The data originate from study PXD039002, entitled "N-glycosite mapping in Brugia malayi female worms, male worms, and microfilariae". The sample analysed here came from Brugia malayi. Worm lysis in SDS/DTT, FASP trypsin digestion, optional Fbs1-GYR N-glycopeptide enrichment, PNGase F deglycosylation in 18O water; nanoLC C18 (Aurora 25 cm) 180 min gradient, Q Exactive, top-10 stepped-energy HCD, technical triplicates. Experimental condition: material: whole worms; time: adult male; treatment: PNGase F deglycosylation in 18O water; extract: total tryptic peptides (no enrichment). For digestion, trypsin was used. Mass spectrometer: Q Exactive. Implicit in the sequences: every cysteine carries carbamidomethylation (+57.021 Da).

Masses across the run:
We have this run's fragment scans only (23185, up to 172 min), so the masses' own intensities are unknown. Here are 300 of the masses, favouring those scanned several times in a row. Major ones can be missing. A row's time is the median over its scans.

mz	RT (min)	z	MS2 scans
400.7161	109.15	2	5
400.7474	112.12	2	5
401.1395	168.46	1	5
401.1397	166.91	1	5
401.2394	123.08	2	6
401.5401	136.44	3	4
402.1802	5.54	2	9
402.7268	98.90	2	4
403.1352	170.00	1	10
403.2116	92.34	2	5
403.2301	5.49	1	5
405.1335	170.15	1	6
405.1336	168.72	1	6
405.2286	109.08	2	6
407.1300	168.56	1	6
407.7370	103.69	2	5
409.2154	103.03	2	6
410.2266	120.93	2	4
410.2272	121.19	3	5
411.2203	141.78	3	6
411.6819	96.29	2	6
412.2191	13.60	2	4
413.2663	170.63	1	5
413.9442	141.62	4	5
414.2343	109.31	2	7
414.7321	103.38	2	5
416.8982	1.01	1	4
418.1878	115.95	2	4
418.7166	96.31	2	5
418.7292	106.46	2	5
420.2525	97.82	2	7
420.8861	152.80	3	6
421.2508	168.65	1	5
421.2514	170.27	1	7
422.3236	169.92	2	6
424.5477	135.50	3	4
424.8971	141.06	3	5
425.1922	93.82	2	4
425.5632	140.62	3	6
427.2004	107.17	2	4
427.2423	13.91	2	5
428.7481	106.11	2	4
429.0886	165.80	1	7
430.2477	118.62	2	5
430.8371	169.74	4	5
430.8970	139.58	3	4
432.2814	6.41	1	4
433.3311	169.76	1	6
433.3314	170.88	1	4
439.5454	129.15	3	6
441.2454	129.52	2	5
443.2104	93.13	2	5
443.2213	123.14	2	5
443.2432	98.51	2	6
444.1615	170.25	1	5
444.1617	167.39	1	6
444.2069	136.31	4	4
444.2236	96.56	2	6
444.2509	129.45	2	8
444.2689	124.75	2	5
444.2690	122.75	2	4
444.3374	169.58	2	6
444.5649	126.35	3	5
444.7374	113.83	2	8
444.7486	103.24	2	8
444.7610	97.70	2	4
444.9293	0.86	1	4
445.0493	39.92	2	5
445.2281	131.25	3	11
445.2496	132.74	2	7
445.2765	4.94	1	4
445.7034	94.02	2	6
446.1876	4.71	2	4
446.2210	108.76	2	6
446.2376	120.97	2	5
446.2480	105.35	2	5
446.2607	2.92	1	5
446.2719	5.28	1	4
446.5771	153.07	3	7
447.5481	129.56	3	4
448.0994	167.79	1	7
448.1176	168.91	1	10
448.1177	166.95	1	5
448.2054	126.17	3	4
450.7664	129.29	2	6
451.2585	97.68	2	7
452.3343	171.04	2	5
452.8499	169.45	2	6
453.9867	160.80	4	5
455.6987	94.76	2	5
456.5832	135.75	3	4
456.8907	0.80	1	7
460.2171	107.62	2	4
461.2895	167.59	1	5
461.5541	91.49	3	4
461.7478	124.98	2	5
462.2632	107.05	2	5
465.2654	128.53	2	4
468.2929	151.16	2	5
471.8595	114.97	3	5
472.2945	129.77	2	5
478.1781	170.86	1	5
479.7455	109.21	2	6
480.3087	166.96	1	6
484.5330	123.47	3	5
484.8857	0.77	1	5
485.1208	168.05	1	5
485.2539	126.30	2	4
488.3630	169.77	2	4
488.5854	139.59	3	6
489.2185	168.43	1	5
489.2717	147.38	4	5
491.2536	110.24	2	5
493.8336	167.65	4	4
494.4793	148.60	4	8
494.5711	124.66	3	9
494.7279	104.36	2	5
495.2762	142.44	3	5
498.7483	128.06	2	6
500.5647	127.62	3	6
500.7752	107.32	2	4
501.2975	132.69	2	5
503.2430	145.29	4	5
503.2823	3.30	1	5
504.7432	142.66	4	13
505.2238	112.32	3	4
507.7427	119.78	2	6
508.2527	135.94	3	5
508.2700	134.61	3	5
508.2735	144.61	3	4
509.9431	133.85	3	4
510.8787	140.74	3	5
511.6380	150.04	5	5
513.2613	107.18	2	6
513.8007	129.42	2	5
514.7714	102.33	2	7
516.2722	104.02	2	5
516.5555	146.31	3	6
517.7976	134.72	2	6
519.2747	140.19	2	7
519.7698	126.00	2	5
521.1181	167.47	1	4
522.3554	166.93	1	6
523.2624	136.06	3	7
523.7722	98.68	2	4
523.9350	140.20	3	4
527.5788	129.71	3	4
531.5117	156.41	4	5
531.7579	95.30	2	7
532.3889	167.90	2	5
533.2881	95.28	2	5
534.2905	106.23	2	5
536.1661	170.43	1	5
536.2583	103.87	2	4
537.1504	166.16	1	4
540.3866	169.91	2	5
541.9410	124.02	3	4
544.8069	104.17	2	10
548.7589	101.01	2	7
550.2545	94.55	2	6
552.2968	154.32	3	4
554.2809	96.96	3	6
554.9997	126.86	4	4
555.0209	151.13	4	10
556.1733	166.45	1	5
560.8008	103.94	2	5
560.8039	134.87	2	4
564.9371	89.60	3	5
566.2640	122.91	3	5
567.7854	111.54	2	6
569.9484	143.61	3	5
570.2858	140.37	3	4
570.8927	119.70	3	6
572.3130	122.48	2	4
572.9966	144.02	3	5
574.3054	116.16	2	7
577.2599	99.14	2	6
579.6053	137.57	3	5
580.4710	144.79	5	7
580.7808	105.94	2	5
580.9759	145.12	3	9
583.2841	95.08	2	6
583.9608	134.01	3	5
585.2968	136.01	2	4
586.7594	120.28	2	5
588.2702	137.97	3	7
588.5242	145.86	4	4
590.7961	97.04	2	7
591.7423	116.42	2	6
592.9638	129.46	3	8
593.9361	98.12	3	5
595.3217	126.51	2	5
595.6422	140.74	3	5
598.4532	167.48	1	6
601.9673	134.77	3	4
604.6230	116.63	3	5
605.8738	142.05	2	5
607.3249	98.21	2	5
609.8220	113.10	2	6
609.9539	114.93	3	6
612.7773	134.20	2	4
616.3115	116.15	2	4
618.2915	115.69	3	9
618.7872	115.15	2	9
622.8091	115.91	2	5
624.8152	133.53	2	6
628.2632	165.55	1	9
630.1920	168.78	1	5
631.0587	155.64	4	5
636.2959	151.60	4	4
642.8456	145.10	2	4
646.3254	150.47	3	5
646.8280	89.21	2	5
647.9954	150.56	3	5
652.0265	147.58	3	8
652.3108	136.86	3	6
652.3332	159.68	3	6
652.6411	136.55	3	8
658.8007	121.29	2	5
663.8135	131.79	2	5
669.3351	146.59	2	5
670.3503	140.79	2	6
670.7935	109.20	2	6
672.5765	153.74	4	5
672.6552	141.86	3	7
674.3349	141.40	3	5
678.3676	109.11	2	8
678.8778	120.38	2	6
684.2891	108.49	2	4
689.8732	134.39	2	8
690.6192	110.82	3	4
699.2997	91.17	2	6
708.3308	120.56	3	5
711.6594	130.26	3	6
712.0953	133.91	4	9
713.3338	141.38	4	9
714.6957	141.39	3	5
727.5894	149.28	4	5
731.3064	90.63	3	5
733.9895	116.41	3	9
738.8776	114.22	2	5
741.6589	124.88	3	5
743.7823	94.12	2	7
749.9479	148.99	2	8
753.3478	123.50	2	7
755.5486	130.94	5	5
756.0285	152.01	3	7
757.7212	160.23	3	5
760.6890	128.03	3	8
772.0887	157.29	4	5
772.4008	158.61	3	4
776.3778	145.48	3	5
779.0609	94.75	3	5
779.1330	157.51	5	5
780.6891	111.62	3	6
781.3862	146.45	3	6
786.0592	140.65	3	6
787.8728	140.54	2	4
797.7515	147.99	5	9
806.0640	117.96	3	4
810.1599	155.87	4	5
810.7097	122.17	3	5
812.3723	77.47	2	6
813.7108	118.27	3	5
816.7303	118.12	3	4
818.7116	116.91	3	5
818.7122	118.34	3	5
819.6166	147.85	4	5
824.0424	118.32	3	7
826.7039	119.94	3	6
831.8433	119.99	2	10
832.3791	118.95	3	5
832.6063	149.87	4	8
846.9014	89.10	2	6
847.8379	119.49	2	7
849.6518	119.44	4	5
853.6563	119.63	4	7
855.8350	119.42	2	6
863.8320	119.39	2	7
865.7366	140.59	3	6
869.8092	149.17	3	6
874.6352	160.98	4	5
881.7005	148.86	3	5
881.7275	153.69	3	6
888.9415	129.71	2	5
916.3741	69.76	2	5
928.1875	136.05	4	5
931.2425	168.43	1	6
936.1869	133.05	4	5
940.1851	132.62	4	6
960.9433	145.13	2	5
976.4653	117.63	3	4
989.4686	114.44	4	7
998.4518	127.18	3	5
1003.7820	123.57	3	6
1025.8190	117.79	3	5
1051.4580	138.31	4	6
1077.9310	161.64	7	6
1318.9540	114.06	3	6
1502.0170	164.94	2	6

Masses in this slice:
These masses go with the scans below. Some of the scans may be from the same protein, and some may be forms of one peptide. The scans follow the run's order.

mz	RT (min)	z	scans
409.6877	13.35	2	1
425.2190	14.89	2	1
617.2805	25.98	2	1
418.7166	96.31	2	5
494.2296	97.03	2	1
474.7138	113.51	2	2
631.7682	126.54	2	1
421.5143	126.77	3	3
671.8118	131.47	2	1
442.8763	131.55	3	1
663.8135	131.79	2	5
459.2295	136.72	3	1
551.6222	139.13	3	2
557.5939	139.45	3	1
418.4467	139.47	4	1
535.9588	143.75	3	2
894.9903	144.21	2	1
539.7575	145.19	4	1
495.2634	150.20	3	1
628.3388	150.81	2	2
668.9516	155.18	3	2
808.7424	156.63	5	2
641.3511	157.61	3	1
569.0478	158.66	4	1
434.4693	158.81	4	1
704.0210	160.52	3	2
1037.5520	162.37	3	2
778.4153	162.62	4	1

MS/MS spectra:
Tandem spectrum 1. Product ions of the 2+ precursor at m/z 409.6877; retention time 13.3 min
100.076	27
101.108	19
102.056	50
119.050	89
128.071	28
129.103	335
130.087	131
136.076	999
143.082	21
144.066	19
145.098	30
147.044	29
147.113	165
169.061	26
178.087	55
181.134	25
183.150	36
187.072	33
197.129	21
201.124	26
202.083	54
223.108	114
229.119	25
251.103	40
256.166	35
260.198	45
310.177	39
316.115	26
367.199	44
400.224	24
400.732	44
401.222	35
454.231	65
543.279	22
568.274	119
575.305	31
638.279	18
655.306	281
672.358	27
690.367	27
Peak identities: 147.11 y(1); 310.18 y(2); 367.20 y(3); 454.23 y(4); 568.27 y(5); 655.31 y(6); 251.10 b(2); 129.10 y(1)-H2O; 130.09 y(1)-NH3; 638.28 y(6)-NH3; 223.11 a(2); 202.08 int SN; 101.11 immonium K; 136.08 immonium Y
Putative peptide: YSNSGYK [firm]
Protein: Uncharacterized protein (Bm630, A0A4E9EXP0)

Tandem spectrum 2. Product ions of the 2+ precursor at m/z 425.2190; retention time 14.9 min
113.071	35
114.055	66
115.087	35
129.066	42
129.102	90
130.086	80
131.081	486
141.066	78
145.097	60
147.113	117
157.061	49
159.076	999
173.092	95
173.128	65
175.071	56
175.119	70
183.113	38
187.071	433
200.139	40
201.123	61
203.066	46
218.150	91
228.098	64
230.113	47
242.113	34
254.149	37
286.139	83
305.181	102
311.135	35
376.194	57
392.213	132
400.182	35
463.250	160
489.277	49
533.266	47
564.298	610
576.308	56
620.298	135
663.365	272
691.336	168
Peak identities: 147.11 y(1); 218.15 y(2); 305.18 y(3); 392.21 y(4); 463.25 y(5); 564.30 y(6); 663.37 y(7); 187.07 b(2); 286.14 b(3); 129.10 y(1)-H2O; 130.09 y(1)-NH3; 200.14 y(2)-H2O; 201.12 y(2)-NH3; 159.08 a(2); 145.10 int TA-CO; 157.06 int SS-H2O; 173.09 int TA; 175.07 int SS
Putative peptide: DAVTASSAK [firm]
Protein: Large ribosomal subunit protein P2 (bma-rla-2, A0A0K0JQB1)

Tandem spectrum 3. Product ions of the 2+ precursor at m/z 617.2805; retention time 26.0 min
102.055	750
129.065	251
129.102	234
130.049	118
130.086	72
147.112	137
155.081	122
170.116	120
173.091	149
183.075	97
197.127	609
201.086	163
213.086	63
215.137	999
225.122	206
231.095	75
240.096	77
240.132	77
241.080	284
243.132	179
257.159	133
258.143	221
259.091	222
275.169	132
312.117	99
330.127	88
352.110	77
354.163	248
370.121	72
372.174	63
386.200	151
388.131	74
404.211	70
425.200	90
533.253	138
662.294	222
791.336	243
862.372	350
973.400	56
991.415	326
Peak identities: 147.11 y(1); 275.17 y(2); 404.21 y(3); 533.25 y(4); 662.29 y(5); 791.34 y(6); 862.37 y(7); 991.42 y(8); 243.13 b(2); 372.17 b(3); 129.10 y(1)-H2O; 130.09 y(1)-NH3; 257.16 y(2)-H2O; 258.14 y(2)-NH3; 386.20 y(3)-H2O; 973.40 y(8)-H2O; 225.12 b(2)-H2O; 354.16 b(3)-H2O; 425.20 b(4)-H2O; 102.06 a(1); 215.14 a(2); 173.09 int EA-CO; 183.08 int EA-H2O; 201.09 int EA; 231.10 int EE-CO; 241.08 int EE-H2O; 259.09 int EE; 312.12 int EAE-H2O; 330.13 int EAE; 370.12 int EEE-H2O; 388.13 int EEE
Putative peptide: EIEAEEEEQK [firm]
Protein: Bm7779 (Bm7779, A0A0H5RZ24)

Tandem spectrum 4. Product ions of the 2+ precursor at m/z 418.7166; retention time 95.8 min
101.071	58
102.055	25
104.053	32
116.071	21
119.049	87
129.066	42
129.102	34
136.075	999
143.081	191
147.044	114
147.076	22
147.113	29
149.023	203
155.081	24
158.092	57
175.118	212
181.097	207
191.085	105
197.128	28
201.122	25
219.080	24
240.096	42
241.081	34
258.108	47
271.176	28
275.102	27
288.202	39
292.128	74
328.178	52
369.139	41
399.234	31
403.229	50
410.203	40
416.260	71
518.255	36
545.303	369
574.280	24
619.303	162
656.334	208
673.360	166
Peak identities: 175.12 y(1); 416.26 y(4); 545.30 y(5); 292.13 b(2); 158.09 y(1)-NH3; 399.23 y(4)-NH3; 275.10 b(2)-NH3; 101.07 a(1); 410.20 precursor-NH3++; 129.07 int GA; 102.06 immonium E; 136.08 immonium Y
Putative peptide: QYEIGAR [fair]; YQEIGAR [speculative]
Protein: Uncharacterized protein (Bm630, A0A4E9EXP0), if the peptide is right

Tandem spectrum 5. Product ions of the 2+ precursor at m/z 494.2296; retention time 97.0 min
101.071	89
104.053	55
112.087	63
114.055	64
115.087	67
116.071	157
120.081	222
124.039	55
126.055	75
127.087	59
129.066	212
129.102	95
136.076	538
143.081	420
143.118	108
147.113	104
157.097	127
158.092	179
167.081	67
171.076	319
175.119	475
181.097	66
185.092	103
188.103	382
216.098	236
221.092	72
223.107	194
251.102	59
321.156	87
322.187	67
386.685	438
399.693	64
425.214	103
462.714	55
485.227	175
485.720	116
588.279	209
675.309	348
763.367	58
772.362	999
Peak identities: 175.12 y(1); 425.21 y(3); 588.28 y(4); 675.31 y(5); 772.36 y(6); 386.69 y(6)++; 216.10 b(2); 158.09 y(1)-NH3; 321.16 y(2)-NH3; 188.10 a(2); 485.23 precursor-H2O++; 485.72 precursor-NH3++; 157.10 int PS-CO; 167.08 int PS-H2O; 185.09 int PS; 223.11 int SY-CO; 251.10 int SY; 112.09 immonium R-NH3; 136.08 immonium Y
Putative peptide: NTPSYSYR [firm]
Protein: Cytochrome c oxidase subunit 1 (cox1, Q8HN53)

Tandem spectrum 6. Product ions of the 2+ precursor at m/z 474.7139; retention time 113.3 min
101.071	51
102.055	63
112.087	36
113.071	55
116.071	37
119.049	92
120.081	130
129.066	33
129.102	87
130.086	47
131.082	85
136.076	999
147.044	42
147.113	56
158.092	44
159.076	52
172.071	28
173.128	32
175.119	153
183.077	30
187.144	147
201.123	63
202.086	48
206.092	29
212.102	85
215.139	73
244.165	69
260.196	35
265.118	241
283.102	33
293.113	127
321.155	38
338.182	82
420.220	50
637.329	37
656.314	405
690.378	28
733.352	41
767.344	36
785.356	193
Peak identities: 175.12 y(1); 338.18 y(2); 656.31 y(5); 785.36 y(6); 293.11 b(2); 158.09 y(1)-NH3; 321.16 y(2)-NH3; 767.34 y(6)-H2O; 265.12 a(2); 172.07 int GN; 102.06 immonium E; 112.09 immonium R-NH3; 120.08 immonium F; 136.08 immonium Y
Putative peptide: YEGNFYR [firm]
Protein: Uncharacterized protein (Bm630, A0A4E9EXP0)

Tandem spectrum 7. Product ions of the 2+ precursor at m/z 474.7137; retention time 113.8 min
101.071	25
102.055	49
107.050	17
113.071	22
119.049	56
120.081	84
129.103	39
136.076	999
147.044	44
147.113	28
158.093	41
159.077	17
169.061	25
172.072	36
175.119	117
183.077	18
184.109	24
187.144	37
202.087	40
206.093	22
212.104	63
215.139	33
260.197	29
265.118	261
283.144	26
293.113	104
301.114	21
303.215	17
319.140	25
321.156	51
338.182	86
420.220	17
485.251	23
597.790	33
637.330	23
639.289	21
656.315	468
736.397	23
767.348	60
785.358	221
The same precursor as scan 6. Shared peaks include scan 6's b(2), y(1), y(2), y(5) and y(6).
Peak identities: 175.12 y(1); 338.18 y(2); 485.25 y(3); 656.32 y(5); 785.36 y(6); 293.11 b(2); 158.09 y(1)-NH3; 321.16 y(2)-NH3; 639.29 y(5)-NH3; 767.35 y(6)-H2O; 265.12 a(2); 172.07 int GN; 301.11 int EGN; 319.14 int GNF; 102.06 immonium E; 120.08 immonium F; 136.08 immonium Y
Putative peptide: YEGNFYR [firm]
Protein: Uncharacterized protein (Bm630, A0A4E9EXP0)

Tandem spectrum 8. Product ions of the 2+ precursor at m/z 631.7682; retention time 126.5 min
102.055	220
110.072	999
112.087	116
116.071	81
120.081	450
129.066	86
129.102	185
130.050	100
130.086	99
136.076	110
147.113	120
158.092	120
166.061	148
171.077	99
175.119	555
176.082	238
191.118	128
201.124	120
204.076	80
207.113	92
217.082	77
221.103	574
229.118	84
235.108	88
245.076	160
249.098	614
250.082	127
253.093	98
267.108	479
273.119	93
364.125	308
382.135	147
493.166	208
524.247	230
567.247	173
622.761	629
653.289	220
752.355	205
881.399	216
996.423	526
Peak identities: 175.12 y(1); 524.25 y(4); 653.29 y(5); 752.36 y(6); 881.40 y(7); 996.42 y(8); 567.25 y(9)++; 267.11 b(2); 382.14 b(3); 158.09 y(1)-NH3; 273.12 y(2)-NH3; 249.10 b(2)-H2O; 364.13 b(3)-H2O; 493.17 b(4)-H2O; 102.06 a(1); 622.76 precursor-H2O++; 201.12 int EV-CO; 207.11 int SF-CO; 217.08 int ES; 229.12 int EV; 235.11 int SF; 245.08 int DE; 253.09 int HD; 110.07 immonium H; 112.09 immonium R-NH3; 120.08 immonium F
Putative peptide: EHDEVESFDR [firm]
Protein: Uncharacterized protein (Bm630, A0A4E9EXP0)

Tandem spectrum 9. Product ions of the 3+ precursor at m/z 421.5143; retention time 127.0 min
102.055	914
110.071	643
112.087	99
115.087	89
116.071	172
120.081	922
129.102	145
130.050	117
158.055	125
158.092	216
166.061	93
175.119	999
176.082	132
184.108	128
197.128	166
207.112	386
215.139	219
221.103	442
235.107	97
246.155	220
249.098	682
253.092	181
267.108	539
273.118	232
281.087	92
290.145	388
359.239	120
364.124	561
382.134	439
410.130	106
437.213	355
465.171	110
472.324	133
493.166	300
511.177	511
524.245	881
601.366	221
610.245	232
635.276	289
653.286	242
Same neutral mass as scan 8, at another charge and at about the same time. Recurring here: scan 8's b(2), b(3), y(1), y(4) and y(5).
Peak identities: 175.12 y(1); 290.15 y(2); 437.21 y(3); 524.25 y(4); 653.29 y(5); 267.11 b(2); 382.13 b(3); 511.18 b(4); 610.25 b(5); 158.09 y(1)-NH3; 273.12 y(2)-NH3; 635.28 y(5)-H2O; 249.10 b(2)-H2O; 364.12 b(3)-H2O; 493.17 b(4)-H2O; 102.06 a(1); 207.11 int SF-CO; 235.11 int SF; 253.09 int HD; 110.07 immonium H; 112.09 immonium R-NH3; 120.08 immonium F
Putative peptide: EHDEVESFDR [firm]
Protein: Uncharacterized protein (Bm630, A0A4E9EXP0)

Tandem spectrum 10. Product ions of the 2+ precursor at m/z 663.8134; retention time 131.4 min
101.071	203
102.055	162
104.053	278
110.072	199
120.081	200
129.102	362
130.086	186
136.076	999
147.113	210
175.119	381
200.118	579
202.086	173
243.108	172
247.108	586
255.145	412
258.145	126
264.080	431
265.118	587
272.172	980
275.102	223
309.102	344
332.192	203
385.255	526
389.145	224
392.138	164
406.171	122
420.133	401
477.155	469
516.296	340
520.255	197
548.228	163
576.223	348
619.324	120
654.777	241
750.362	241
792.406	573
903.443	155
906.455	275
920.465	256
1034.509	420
Peak identities: 175.12 y(1); 272.17 y(2); 385.26 y(3); 516.30 y(4); 792.41 y(6); 920.47 y(7); 1034.51 y(8); 255.15 y(2)-NH3; 903.44 y(7)-NH3; 275.10 b(2)-H2O; 389.15 b(3)-H2O; 102.06 a(1); 265.12 a(2); 243.11 int NQ; 406.17 int YNQ; 101.07 immonium Q; 104.05 immonium M; 120.08 immonium F; 136.08 immonium Y
Putative peptide: EYNQEFMLPR [firm]
Protein: BMA-HSP-25, isoform c (Bma-hsp-25, A0A4E9ERK7)

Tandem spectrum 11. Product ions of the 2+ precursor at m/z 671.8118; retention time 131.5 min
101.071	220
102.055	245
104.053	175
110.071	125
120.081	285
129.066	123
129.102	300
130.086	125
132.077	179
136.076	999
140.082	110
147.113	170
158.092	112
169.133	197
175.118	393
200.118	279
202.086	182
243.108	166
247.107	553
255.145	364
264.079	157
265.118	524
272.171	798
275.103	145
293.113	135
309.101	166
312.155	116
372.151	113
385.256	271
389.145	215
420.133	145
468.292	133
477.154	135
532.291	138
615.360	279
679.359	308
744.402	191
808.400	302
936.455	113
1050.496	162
Relative to scan 10, the neutral mass is about 16.00 Da heavier. Shared peaks include that scan's y(1), y(2) and y(3). Shifted by that mass: that scan's y(4) to 532.29, y(6) to 808.40, y(7) to 936.46, y(8) to 1050.50.
Peak identities: 175.12 y(1); 272.17 y(2); 385.26 y(3); 532.29 y(4); 679.36 y(5); 808.40 y(6); 936.46 y(7); 1050.50 y(8); 293.11 b(2); 158.09 y(1)-NH3; 255.15 y(2)-NH3; 468.29 y(4)-CH4SO; 615.36 y(5)-CH4SO; 744.40 y(6)-CH4SO; 275.10 b(2)-H2O; 389.15 b(3)-H2O; 102.06 a(1); 265.12 a(2); 243.11 int NQ; 372.15 int NQE; 101.07 immonium Q; 104.05 immonium M; 120.08 immonium F; 136.08 immonium Y
Putative peptide: EYNQEFM(ox)LPR [firm]
Protein: BMA-HSP-25, isoform c (Bma-hsp-25, A0A4E9ERK7)

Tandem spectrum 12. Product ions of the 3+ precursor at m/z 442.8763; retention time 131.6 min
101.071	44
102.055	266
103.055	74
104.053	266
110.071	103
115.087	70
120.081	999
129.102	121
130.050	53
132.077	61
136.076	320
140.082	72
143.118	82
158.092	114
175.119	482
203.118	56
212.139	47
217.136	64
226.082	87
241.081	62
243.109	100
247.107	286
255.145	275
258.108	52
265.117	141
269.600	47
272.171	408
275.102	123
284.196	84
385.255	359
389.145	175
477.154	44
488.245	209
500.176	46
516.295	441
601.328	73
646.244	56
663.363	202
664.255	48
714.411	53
Same neutral mass as scan 10, in a different charge state and at about the same time. Recurring here: scan 10's y(1), y(2), y(3) and y(4).
Peak identities: 175.12 y(1); 272.17 y(2); 385.26 y(3); 516.30 y(4); 663.36 y(5); 664.26 b(5); 158.09 y(1)-NH3; 255.15 y(2)-NH3; 275.10 b(2)-H2O; 389.15 b(3)-H2O; 646.24 b(5)-H2O; 102.06 a(1); 265.12 a(2); 243.11 int NQ; 258.11 int QE; 101.07 immonium Q; 104.05 immonium M; 120.08 immonium F; 136.08 immonium Y
Putative peptide: EYNQEFMLPR [firm]
Protein: BMA-HSP-25, isoform c (Bma-hsp-25, A0A4E9ERK7)
Likely co-fragmented peptide: GLILPTDR [z=2] - 284.20 b(3); 488.25 y(4); 601.33 y(5); 714.41 y(6)

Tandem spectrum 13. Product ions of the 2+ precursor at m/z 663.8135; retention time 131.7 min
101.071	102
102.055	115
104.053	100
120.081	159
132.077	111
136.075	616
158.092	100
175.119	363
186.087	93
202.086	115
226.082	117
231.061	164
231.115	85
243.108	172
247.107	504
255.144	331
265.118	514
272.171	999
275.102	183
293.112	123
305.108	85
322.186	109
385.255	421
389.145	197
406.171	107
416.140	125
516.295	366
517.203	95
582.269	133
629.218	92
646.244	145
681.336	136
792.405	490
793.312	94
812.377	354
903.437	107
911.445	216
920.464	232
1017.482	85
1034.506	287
Same precursor as scan 10 and at about the same time. Shared peaks include scan 10's y(1), y(2), y(3), y(4), y(6), y(7) and y(8).
Peak identities: 175.12 y(1); 272.17 y(2); 385.26 y(3); 516.30 y(4); 792.41 y(6); 920.46 y(7); 1034.51 y(8); 293.11 b(2); 158.09 y(1)-NH3; 255.14 y(2)-NH3; 903.44 y(7)-NH3; 1017.48 y(8)-NH3; 275.10 b(2)-H2O; 389.15 b(3)-H2O; 517.20 b(4)-H2O; 646.24 b(5)-H2O; 793.31 b(6)-H2O; 102.06 a(1); 265.12 a(2); 243.11 int NQ; 406.17 int YNQ; 101.07 immonium Q; 104.05 immonium M; 120.08 immonium F; 136.08 immonium Y
Putative peptide: EYNQEFMLPR [firm]
Protein: BMA-HSP-25, isoform c (Bma-hsp-25, A0A4E9ERK7)
Likely co-fragmented peptide: DDGQVMVMEFR [z=2] - 231.06 b(2); 322.19 y(2); 416.14 b(4); 582.27 y(4); 681.34 y(5); 812.38 y(6); 911.45 y(7)

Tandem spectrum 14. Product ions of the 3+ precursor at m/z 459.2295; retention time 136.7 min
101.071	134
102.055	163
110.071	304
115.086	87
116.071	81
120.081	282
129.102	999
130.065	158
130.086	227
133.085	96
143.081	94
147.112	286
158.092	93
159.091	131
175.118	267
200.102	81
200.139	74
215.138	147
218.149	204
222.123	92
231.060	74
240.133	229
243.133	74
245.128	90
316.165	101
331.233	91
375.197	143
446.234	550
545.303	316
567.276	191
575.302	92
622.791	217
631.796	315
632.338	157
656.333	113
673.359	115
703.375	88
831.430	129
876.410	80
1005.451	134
Peak identities: 147.11 y(1); 218.15 y(2); 331.23 y(3); 575.30 y(5); 876.41 y(7); 1005.45 y(8); 567.28 y(9)++; 631.80 y(10)++; 243.13 b(2); 129.10 y(1)-H2O; 130.09 y(1)-NH3; 200.14 y(2)-H2O; 622.79 y(10)-H2O++; 215.14 a(2); 102.06 immonium E; 159.09 immonium W
Putative peptide: IEKEWDDELAK [firm]
Protein: NADH dehydrogenase [ubiquinone] 1 beta subcomplex subunit 9 (Bm2237, A0A0J9Y8R0)

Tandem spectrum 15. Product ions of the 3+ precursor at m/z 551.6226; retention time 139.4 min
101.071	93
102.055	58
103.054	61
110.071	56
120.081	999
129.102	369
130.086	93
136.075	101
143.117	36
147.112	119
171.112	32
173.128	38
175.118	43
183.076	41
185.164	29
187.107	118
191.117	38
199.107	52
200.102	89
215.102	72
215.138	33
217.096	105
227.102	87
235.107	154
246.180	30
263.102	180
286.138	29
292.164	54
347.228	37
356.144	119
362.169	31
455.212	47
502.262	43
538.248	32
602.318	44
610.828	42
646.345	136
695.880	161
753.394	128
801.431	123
Peak identities: 147.11 y(1); 246.18 y(2); 347.23 y(3); 801.43 y(7); 610.83 y(10)++; 646.35 y(11)++; 695.88 y(12)++; 753.39 y(13)++; 263.10 b(2); 362.17 b(3); 129.10 y(1)-H2O; 130.09 y(1)-NH3; 215.14 y(4)-NH3++; 602.32 y(10)-NH3++; 235.11 a(2); 143.12 int VA-CO; 171.11 int VA; 187.11 int DV-CO; 199.11 int PE-CO; 200.10 int AQ; 215.10 int DV; 227.10 int PE; 286.14 int DVA; 292.16 int YK; 356.14 int PEE; 455.21 int PEEV; 101.07 immonium Q; 102.06 immonium E; 120.08 immonium F; 136.08 immonium Y
Putative peptide: FDVAQYKPEEVTVK [firm]
Protein: BMA-HSP-25, isoform c (Bma-hsp-25, A0A4E9ERK7)

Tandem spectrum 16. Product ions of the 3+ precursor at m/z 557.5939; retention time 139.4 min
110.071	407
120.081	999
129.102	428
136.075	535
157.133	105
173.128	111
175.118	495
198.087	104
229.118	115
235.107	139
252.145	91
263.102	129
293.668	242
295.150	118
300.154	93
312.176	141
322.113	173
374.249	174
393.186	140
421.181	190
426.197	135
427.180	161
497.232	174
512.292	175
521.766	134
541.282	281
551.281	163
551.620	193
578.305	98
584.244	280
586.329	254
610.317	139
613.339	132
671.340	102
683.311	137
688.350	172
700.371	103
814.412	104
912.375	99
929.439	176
Peak identities: 175.12 y(1); 374.25 y(3); 586.33 y(5); 293.67 y(5)++; 263.10 b(2); 235.11 a(2); 120.08 immonium F; 136.08 immonium Y
Putative peptide: FDAYKEESDPDKAR [good]
Protein: NADH dehydrogenase [ubiquinone] 1 beta subcomplex subunit 9 (Bm2237, A0A0J9Y8R0)

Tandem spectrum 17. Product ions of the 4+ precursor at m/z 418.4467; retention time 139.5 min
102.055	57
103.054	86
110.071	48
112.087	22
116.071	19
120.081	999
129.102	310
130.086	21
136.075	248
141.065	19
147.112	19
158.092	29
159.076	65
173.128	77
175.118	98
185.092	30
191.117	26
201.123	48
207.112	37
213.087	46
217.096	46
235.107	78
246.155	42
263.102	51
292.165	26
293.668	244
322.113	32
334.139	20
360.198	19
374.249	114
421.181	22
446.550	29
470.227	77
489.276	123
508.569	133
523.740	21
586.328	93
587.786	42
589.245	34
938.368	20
Same neutral mass as scan 16, in a different charge state and at about the same time. The peaks in common include scan 16's b(2), y(1), y(3), y(5) and y(5)++.
Peak identities: 175.12 y(1); 246.16 y(2); 374.25 y(3); 489.28 y(4); 586.33 y(5); 293.67 y(5)++; 523.74 y(9)++; 587.79 y(10)++; 446.55 y(11)+++; 470.23 y(12)+++; 508.57 y(13)+++; 263.10 b(2); 334.14 b(3); 158.09 y(1)-NH3; 235.11 a(2); 185.09 int DP-CO; 213.09 int DP; 292.17 int YK; 102.06 immonium E; 112.09 immonium R-NH3; 120.08 immonium F; 136.08 immonium Y
Putative peptide: FDAYKEESDPDKAR [firm]
Protein: NADH dehydrogenase [ubiquinone] 1 beta subcomplex subunit 9 (Bm2237, A0A0J9Y8R0)

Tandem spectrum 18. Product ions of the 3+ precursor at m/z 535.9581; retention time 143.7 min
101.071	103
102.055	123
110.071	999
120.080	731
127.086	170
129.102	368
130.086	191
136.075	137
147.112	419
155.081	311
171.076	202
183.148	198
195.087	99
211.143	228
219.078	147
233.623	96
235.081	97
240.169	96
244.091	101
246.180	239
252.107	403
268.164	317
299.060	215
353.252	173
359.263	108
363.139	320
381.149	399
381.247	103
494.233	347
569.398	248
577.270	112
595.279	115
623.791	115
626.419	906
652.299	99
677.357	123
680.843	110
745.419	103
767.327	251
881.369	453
Peak identities: 147.11 y(1); 246.18 y(2); 359.26 y(3); 569.40 y(5); 626.42 y(6); 252.11 b(2); 381.15 b(3); 494.23 b(4); 595.28 b(5); 652.30 b(6); 767.33 b(7); 881.37 b(8); 680.84 b(13)++; 129.10 y(1)-H2O; 130.09 y(1)-NH3; 235.08 b(2)-NH3; 363.14 b(3)-H2O; 577.27 b(5)-H2O; 127.09 int GP-CO; 155.08 int GP; 183.15 int PL-CO; 211.14 int PL; 244.09 int NE; 268.16 int GPL; 381.25 int GPLI; 102.06 immonium E; 110.07 immonium H
Putative peptide: HNEITGDNVGPLIVK [firm]
Protein: Bm6130 (bma-cisd-1, A0A0H5S7X8)

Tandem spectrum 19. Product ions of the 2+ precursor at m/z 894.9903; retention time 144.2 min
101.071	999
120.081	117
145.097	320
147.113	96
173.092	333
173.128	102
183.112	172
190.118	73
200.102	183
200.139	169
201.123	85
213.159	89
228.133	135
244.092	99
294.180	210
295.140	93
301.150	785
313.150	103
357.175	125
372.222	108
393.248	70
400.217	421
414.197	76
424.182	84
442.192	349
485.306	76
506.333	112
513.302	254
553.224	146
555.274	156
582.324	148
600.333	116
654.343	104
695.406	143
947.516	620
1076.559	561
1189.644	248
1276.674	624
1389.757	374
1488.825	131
Peak identities: 147.11 y(1); 294.18 y(2); 393.25 y(3); 506.33 y(4); 947.52 y(8); 1076.56 y(9); 1189.64 y(10); 1276.67 y(11); 1389.76 y(12); 1488.83 y(13); 173.09 b(2); 301.15 b(3); 400.22 b(4); 513.30 b(5); 600.33 b(6); 582.32 b(6)-H2O; 695.41 b(7)-H2O; 145.10 a(2); 372.22 a(4); 485.31 a(5); 173.13 int LS-CO; 183.11 int LS-H2O; 200.10 int AQ; 200.14 int QV-CO; 201.12 int LS; 213.16 int VL; 228.13 int QV; 244.09 int NE; 295.14 int PTN-H2O; 313.15 int PTN; 357.18 int NEL; 442.19 int EPTN; 555.27 int PTNEL; 654.34 int PTNELV; 101.07 immonium Q; 120.08 immonium F
Putative peptide: TAQVLSIEPTNELVFK [firm]
Protein: Major sperm protein (Bm3796, A0A4E9FNH6)

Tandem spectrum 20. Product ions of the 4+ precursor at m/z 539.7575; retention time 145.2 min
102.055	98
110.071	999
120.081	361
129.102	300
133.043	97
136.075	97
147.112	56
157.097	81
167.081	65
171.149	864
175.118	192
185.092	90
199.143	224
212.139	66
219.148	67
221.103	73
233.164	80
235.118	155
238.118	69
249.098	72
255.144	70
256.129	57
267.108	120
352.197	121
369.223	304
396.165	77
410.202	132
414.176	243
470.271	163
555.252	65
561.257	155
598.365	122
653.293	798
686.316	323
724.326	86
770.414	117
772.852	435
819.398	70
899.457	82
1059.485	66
Peak identities: 175.12 y(1); 369.22 y(3); 470.27 y(4); 598.37 y(5); 770.41 y(7); 899.46 y(8); 1059.49 y(9); 724.33 y(13)++; 772.85 y(14)++; 561.26 y(15)+++; 653.29 y(17)+++; 686.32 y(18)+++; 199.14 b(2); 255.14 y(2)-NH3; 352.20 y(3)-NH3; 171.15 a(2); 157.10 int PS-CO; 167.08 int PS-H2O; 185.09 int PS; 235.12 int HP; 238.12 int PSA-H2O; 249.10 int EH-H2O; 256.13 int PSA; 267.11 int EH; 396.17 int FEH-H2O; 414.18 int FEH; 102.06 immonium E; 110.07 immonium H; 120.08 immonium F; 133.04 immonium C(cam)
Putative peptide: VVFEHPSATECEGDKTPPR [firm]
Protein: Major sperm protein (Bm3796, A0A4E9FNH6)

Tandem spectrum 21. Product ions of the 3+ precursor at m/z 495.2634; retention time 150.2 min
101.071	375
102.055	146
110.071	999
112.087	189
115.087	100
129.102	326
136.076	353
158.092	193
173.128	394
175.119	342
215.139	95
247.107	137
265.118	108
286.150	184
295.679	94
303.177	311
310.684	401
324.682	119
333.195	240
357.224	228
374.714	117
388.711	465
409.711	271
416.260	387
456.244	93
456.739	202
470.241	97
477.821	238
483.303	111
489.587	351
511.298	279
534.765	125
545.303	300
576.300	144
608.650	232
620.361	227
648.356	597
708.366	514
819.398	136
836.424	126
Peak identities: 175.12 y(1); 303.18 y(3); 416.26 y(4); 545.30 y(5); 708.37 y(6); 836.42 y(7); 357.22 b(3); 511.30 b(5); 648.36 b(6); 324.68 b(6)++; 388.71 b(7)++; 470.24 b(8)++; 534.77 b(9)++; 158.09 y(1)-NH3; 286.15 y(3)-NH3; 819.40 y(7)-NH3; 409.71 y(7)-H2O++; 173.13 a(2); 483.30 a(5); 620.36 a(6); 489.59 precursor-NH3+++; 101.07 immonium Q; 102.06 immonium E; 110.07 immonium H; 112.09 immonium R-NH3; 136.08 immonium Y
Putative peptide: SLRPGHQYEIGAR [firm]
Protein: Uncharacterized protein (Bm630, A0A4E9EXP0)

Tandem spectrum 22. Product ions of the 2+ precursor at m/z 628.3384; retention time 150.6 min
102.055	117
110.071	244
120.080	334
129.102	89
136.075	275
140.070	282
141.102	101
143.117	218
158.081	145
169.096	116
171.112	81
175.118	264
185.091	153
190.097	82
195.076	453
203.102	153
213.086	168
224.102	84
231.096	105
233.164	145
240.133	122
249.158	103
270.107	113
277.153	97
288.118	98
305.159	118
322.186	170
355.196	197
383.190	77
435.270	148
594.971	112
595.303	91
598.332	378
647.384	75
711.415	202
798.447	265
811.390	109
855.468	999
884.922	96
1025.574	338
Peak identities: 175.12 y(1); 322.19 y(2); 435.27 y(3); 598.33 y(4); 711.42 y(5); 798.45 y(6); 855.47 y(7); 1025.57 y(9); 231.10 b(2); 288.12 b(3); 305.16 y(2)-NH3; 213.09 b(2)-H2O; 270.11 b(3)-H2O; 383.19 b(4)-H2O; 102.06 a(1); 203.10 a(2); 143.12 int GL-CO; 171.11 int GL; 249.16 int IY-CO; 277.15 int IY; 120.08 immonium F; 136.08 immonium Y
Putative peptide: ETGLGSIYLFR [firm]
Protein: Uncharacterized protein (Bm630, A0A4E9EXP0)

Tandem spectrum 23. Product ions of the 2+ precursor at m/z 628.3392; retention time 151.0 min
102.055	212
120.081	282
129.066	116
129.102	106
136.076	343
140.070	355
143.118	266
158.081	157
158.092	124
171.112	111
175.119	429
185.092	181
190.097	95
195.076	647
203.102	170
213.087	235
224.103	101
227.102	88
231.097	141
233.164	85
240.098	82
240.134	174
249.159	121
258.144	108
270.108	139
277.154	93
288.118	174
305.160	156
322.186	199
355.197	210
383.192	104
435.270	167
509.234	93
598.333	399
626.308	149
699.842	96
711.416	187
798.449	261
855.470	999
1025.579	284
The same precursor as scan 22 and at about the same time. The peaks in common include scan 22's y(1), y(2), y(3), y(4), y(5), y(6), y(7) and y(9).
Peak identities: 175.12 y(1); 322.19 y(2); 435.27 y(3); 598.33 y(4); 711.42 y(5); 798.45 y(6); 855.47 y(7); 1025.58 y(9); 231.10 b(2); 288.12 b(3); 158.09 y(1)-NH3; 305.16 y(2)-NH3; 213.09 b(2)-H2O; 270.11 b(3)-H2O; 383.19 b(4)-H2O; 102.06 a(1); 203.10 a(2); 143.12 int GL-CO; 171.11 int GL; 240.13 int LGS-H2O; 249.16 int IY-CO; 258.14 int LGS; 277.15 int IY; 120.08 immonium F; 136.08 immonium Y
Putative peptide: ETGLGSIYLFR [firm]
Protein: Uncharacterized protein (Bm630, A0A4E9EXP0)

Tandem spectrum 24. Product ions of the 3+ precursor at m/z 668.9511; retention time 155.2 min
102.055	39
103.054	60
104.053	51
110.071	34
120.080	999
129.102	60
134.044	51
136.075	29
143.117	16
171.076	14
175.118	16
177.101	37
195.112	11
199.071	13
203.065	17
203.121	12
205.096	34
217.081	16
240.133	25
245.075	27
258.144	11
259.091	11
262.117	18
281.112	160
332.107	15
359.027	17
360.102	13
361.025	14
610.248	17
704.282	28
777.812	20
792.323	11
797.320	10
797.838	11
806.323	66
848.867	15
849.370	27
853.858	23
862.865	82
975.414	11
Peak identities: 134.04 y(1); 281.11 y(2); 258.14 b(2); 975.41 b(8); 610.25 b(10)++; 704.28 b(12)++; 777.81 b(13)++; 806.32 b(14)++; 862.87 b(15)++; 240.13 b(2)-H2O; 797.32 b(14)-H2O++; 853.86 b(15)-H2O++; 177.10 int GF-CO; 199.07 int ES-H2O; 203.07 int SD; 205.10 int GF; 217.08 int ES; 245.08 int DE; 259.09 int EE; 262.12 int GFG; 332.11 int ESD; 360.10 int DED; 102.06 immonium E; 104.05 immonium M; 120.08 immonium F
Putative peptide: KEKEEESDEDMGFGLFD [firm]
Protein: Large ribosomal subunit protein P2 (bma-rla-2, A0A0K0JQB1)

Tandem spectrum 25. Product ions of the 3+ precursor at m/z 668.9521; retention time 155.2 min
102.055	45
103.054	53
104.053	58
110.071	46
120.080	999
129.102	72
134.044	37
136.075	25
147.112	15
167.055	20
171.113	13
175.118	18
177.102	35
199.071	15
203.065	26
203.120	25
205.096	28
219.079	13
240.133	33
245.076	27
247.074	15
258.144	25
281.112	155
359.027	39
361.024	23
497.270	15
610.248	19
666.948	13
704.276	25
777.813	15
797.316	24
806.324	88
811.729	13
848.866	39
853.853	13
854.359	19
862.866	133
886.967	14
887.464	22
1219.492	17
The same precursor as scan 24 and at about the same time. The peaks in common include scan 24's b(2), b(10)++, b(12)++, b(13)++, b(14)++, b(15)++, y(1) and y(2).
Peak identities: 134.04 y(1); 281.11 y(2); 258.14 b(2); 1219.49 b(10); 610.25 b(10)++; 704.28 b(12)++; 777.81 b(13)++; 806.32 b(14)++; 862.87 b(15)++; 240.13 b(2)-H2O; 497.27 b(4)-H2O; 797.32 b(14)-H2O++; 853.85 b(15)-H2O++; 854.36 b(15)-NH3++; 171.11 int GL; 177.10 int GF-CO; 203.07 int SD; 205.10 int GF; 219.08 int DM-CO; 245.08 int DE; 247.07 int DM; 102.06 immonium E; 104.05 immonium M; 120.08 immonium F
Putative peptide: KEKEEESDEDMGFGLFD [good]
Protein: Large ribosomal subunit protein P2 (bma-rla-2, A0A0K0JQB1)

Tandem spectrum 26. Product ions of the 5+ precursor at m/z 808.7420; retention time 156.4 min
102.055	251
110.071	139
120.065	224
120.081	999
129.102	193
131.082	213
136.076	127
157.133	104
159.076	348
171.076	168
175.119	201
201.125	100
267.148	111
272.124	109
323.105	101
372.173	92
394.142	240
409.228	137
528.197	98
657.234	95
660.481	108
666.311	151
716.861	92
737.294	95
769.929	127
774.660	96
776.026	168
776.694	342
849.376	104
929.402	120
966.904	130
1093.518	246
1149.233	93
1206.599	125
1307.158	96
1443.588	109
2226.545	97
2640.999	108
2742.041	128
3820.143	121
Peak identities: nothing assigned
Putative peptide: no reliable match

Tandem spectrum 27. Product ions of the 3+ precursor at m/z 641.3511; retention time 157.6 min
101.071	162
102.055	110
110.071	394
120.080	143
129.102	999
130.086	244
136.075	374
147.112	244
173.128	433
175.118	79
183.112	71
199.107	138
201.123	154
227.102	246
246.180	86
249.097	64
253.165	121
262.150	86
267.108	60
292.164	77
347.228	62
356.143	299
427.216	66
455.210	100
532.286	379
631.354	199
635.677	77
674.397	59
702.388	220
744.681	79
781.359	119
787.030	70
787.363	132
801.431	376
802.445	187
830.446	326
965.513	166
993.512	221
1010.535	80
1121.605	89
Compared with scan 15, this peptide measures about 269.19 Da heavier. The peaks in common include that scan's y(1), y(2), y(3) and y(7). Shifted by that mass: that scan's b(2) to 532.29 (b(4) here), b(3) to 631.35 (b(5) here).
Peak identities: 147.11 y(1); 246.18 y(2); 347.23 y(3); 801.43 y(7); 532.29 b(4); 631.35 b(5); 702.39 b(6); 830.45 b(7); 993.51 b(8); 1121.61 b(9); 129.10 y(1)-H2O; 130.09 y(1)-NH3; 253.17 b(2)-NH3; 674.40 a(6); 965.51 a(8); 635.68 precursor-NH3+++; 173.13 int VT-CO; 183.11 int VT-H2O; 199.11 int PE-CO; 201.12 int VT; 227.10 int PE; 292.16 int YK; 356.14 int PEE; 455.21 int PEEV; 101.07 immonium Q; 102.06 immonium E; 120.08 immonium F; 136.08 immonium Y
Putative peptide: LRFDVAQYKPEEVTVK [firm]
Protein: BMA-HSP-25, isoform c (Bma-hsp-25, A0A4E9ERK7)

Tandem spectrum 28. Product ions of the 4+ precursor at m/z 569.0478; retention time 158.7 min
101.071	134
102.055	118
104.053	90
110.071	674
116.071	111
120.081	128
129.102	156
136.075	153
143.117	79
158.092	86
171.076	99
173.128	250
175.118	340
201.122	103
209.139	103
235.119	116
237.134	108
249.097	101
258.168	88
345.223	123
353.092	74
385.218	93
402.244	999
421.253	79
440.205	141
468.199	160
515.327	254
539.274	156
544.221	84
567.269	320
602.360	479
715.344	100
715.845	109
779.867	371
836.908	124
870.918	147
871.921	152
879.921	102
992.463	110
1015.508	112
Peak identities: 175.12 y(1); 345.22 y(3); 402.24 y(4); 515.33 y(5); 258.17 y(5)++; 602.36 y(6); 468.20 b(4); 567.27 b(5); 1015.51 b(9); 715.34 b(13)++; 779.87 b(14)++; 879.92 b(16)++; 158.09 y(1)-NH3; 385.22 y(4)-NH3; 870.92 b(16)-H2O++; 440.21 a(4); 539.27 a(5); 173.13 int LS-CO; 201.12 int LS; 209.14 int HV-CO; 235.12 int HP; 237.13 int HV; 544.22 int PTSEE; 101.07 immonium Q; 102.06 immonium E; 104.05 immonium M; 110.07 immonium H; 715.85 b(13)++ 13C
Putative peptide: MAQHVPTLHPTSEELSLGGIR [firm]
Protein: small monomeric GTPase (Bma-sar-1, A0A1U7F0C2)

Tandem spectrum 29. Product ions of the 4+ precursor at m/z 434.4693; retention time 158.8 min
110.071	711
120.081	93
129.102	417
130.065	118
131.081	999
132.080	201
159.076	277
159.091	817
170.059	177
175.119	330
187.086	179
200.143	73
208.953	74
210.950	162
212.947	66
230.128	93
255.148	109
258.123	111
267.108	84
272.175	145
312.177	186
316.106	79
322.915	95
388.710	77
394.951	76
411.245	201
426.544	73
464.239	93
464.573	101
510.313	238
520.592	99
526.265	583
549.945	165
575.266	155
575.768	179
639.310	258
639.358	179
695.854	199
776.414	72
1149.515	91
Peak identities: 175.12 y(1); 312.18 y(2); 411.25 y(3); 510.31 y(4); 639.36 y(5); 776.41 y(6); 388.71 y(6)++; 1149.52 y(9); 575.27 y(9)++; 639.31 y(10)++; 426.54 y(10)+++; 695.85 y(11)++; 464.24 y(11)+++; 526.27 y(12)+++; 394.95 y(12)++++; 549.95 y(13)+++; 159.08 b(2); 131.08 a(2); 230.13 int AW-CO; 258.12 int AW; 267.11 int EH; 110.07 immonium H; 159.09 immonium W; 464.57 y(11)+++ 13C; 575.77 y(9)++ 13C
Putative peptide: SAWLKDEEHEVVHR [firm]
Protein: procollagen-proline 4-dioxygenase (bma-dpy-18.2, A0A1P6BZ71)

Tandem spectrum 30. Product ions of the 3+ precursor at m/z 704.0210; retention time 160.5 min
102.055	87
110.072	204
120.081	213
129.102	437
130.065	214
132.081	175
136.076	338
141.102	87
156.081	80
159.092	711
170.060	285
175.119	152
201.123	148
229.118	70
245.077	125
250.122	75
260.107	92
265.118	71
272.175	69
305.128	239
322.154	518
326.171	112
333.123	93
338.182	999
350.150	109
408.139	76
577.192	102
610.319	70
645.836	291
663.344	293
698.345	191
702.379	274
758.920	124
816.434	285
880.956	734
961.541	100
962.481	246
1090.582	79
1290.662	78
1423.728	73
Peak identities: 175.12 y(1); 338.18 y(2); 663.34 y(5); 961.54 y(8); 1090.58 y(9); 610.32 y(10)++; 1290.66 y(11); 645.84 y(11)++; 702.38 y(12)++; 758.92 y(13)++; 816.43 y(14)++; 880.96 y(15)++; 962.48 y(16)++; 350.15 b(2); 322.15 a(2); 698.35 precursor-NH3+++; 201.12 int DL-CO; 229.12 int DL; 245.08 int ED; 326.17 int PID; 408.14 int YED; 102.06 immonium E; 136.08 immonium Y; 159.09 immonium W
Putative peptide: WYEDLLAEEGLKPIDYR [firm]
Protein: procollagen-proline 4-dioxygenase (bma-dpy-18.2, A0A1P6BZ71)

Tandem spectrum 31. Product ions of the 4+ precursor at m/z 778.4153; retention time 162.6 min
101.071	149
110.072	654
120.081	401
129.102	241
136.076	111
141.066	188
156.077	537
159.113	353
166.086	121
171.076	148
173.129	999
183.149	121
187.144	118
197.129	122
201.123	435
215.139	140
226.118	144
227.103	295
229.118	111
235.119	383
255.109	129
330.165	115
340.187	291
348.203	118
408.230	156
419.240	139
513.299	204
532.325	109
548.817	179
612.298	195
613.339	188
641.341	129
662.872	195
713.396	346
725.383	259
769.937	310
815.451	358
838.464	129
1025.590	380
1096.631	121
Peak identities: 156.08 y(1); 815.45 y(7); 408.23 y(7)++; 1025.59 y(9); 513.30 y(9)++; 1096.63 y(10); 548.82 y(10)++; 613.34 y(11)++; 662.87 y(12)++; 713.40 y(13)++; 769.94 y(14)++; 612.30 b(6); 725.38 b(7); 226.12 y(4)-NH3++; 141.07 b(2)-H2O; 255.11 b(3)-H2O; 173.13 int IS-CO; 187.14 int TL-CO; 197.13 int TL-H2O; 201.12 int IS; 215.14 int TL; 227.10 int PE; 229.12 int VE; 235.12 int PH; 330.17 int TVE; 340.19 int PEL; 348.20 int LPH; 419.24 int PHLA; 532.33 int PHLAI; 101.07 immonium Q; 110.07 immonium H
Putative peptide: GTNPELISSTLSTDGVLTVEAPLPHLAIQH [good]
Protein: BMA-HSP-25, isoform c (Bma-hsp-25, A0A4E9ERK7)

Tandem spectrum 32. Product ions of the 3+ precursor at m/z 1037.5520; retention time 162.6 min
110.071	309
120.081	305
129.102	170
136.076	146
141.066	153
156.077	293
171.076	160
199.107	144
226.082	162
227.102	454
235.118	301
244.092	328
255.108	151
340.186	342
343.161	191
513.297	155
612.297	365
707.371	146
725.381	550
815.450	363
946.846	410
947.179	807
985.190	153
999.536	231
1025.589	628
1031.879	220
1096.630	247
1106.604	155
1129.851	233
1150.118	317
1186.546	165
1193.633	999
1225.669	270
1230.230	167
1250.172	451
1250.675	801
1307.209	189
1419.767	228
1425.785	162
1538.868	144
The same neutral mass as scan 31, in a different charge state and at about the same time. Recurring here: that scan's b(6), b(7), y(1), y(7), y(9), y(9)++ and y(10).
Peak identities: 156.08 y(1); 815.45 y(7); 1025.59 y(9); 513.30 y(9)++; 1096.63 y(10); 1225.67 y(11); 1425.79 y(13); 1538.87 y(14); 999.54 y(19)++; 1106.60 y(21)++; 1150.12 y(22)++; 1193.63 y(23)++; 1250.17 y(24)++; 1419.77 y(27)++; 946.85 y(27)+++; 612.30 b(6); 725.38 b(7); 141.07 b(2)-H2O; 255.11 b(3)-H2O; 707.37 b(7)-H2O; 1031.88 precursor-NH3+++; 199.11 int PE-CO; 227.10 int PE; 235.12 int PH; 340.19 int PEL; 110.07 immonium H; 947.18 y(27)+++ 13C; 1250.68 y(24)++ 13C
Putative peptide: GTNPELISSTLSTDGVLTVEAPLPHLAIQH [good]
Protein: BMA-HSP-25, isoform c (Bma-hsp-25, A0A4E9ERK7)

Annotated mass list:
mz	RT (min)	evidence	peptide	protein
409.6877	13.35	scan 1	YSNSGYK	Bm630
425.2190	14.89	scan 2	DAVTASSAK	bma-rla-2
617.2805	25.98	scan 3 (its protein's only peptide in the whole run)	EIEAEEEEQK	Bm7779 (A0A0H5RZ24) (rests on one peptide)
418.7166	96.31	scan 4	QYEIGAR (uncertain)	Bm630, if the peptide is right
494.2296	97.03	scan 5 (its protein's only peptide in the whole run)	NTPSYSYR	cox1 (rests on one peptide)
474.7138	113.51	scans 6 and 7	YEGNFYR	Bm630
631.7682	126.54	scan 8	EHDEVESFDR	Bm630
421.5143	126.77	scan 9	EHDEVESFDR	Bm630
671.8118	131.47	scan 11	EYNQEFM(ox)LPR	Bma-hsp-25
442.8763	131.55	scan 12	EYNQEFMLPR	Bma-hsp-25
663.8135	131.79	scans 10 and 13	EYNQEFMLPR	Bma-hsp-25
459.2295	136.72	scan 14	IEKEWDDELAK	NADH dehydrogenase [ubiquinone] 1 beta subcomplex subunit 9 (A0A0J9Y8R0)
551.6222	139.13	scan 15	FDVAQYKPEEVTVK	Bma-hsp-25
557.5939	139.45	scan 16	FDAYKEESDPDKAR	NADH dehydrogenase [ubiquinone] 1 beta subcomplex subunit 9 (A0A0J9Y8R0)
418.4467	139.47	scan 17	FDAYKEESDPDKAR	NADH dehydrogenase [ubiquinone] 1 beta subcomplex subunit 9 (A0A0J9Y8R0)
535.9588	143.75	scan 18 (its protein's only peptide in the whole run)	HNEITGDNVGPLIVK	bma-cisd-1 (rests on one peptide)
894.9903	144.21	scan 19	TAQVLSIEPTNELVFK	Major sperm protein (A0A4E9FNH6)
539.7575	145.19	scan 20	VVFEHPSATECEGDKTPPR	Major sperm protein (A0A4E9FNH6)
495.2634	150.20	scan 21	SLRPGHQYEIGAR	Bm630
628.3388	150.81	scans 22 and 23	ETGLGSIYLFR	Bm630
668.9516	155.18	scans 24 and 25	KEKEEESDEDMGFGLFD	bma-rla-2
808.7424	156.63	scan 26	unlabelled	-
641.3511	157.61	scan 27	LRFDVAQYKPEEVTVK	Bma-hsp-25
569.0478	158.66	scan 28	MAQHVPTLHPTSEELSLGGIR	Bma-sar-1
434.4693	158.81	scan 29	SAWLKDEEHEVVHR	bma-dpy-18.2
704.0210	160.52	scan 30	WYEDLLAEEGLKPIDYR	bma-dpy-18.2
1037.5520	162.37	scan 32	GTNPELISSTLSTDGVLTVEAPLPHLAIQH	Bma-hsp-25
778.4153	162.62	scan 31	GTNPELISSTLSTDGVLTVEAPLPHLAIQH	Bma-hsp-25

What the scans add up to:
- Scans 1, 6, 7, 8, 9, 21, 22 and 23: 5 peptides of Uncharacterized protein (Bm630, A0A4E9EXP0). These scans cover residues 89-129 and 153-159 of its 416 residues. Scan 4 may belong here too.
- Scans 2, 24 and 25: 2 peptides of Large ribosomal subunit protein P2 (bma-rla-2, A0A0K0JQB1). These scans cover residues 89-97 and 102-118 of its 118 residues.
- Scans 10, 11, 12, 13, 15, 27, 31 and 32: 4 peptides of BMA-HSP-25, isoform c (Bma-hsp-25, A0A4E9ERK7). These scans cover residues 131-146 and 170-209 of its 209 residues.
- Scans 14, 16 and 17: 2 peptides of NADH dehydrogenase [ubiquinone] 1 beta subcomplex subunit 9 (Bm2237, A0A0J9Y8R0). These scans cover residues 51-64 and 140-150 of its 165 residues.
- Scans 19 and 20: 2 peptides of Major sperm protein (Bm3796, A0A4E9FNH6). These scans cover residues 4-19 and 124-142 of its 232 residues.
- Scans 29 and 30: 2 peptides of procollagen-proline 4-dioxygenase (bma-dpy-18.2, A0A1P6BZ71). These scans cover residues 250-266 and 380-393 of its 541 residues.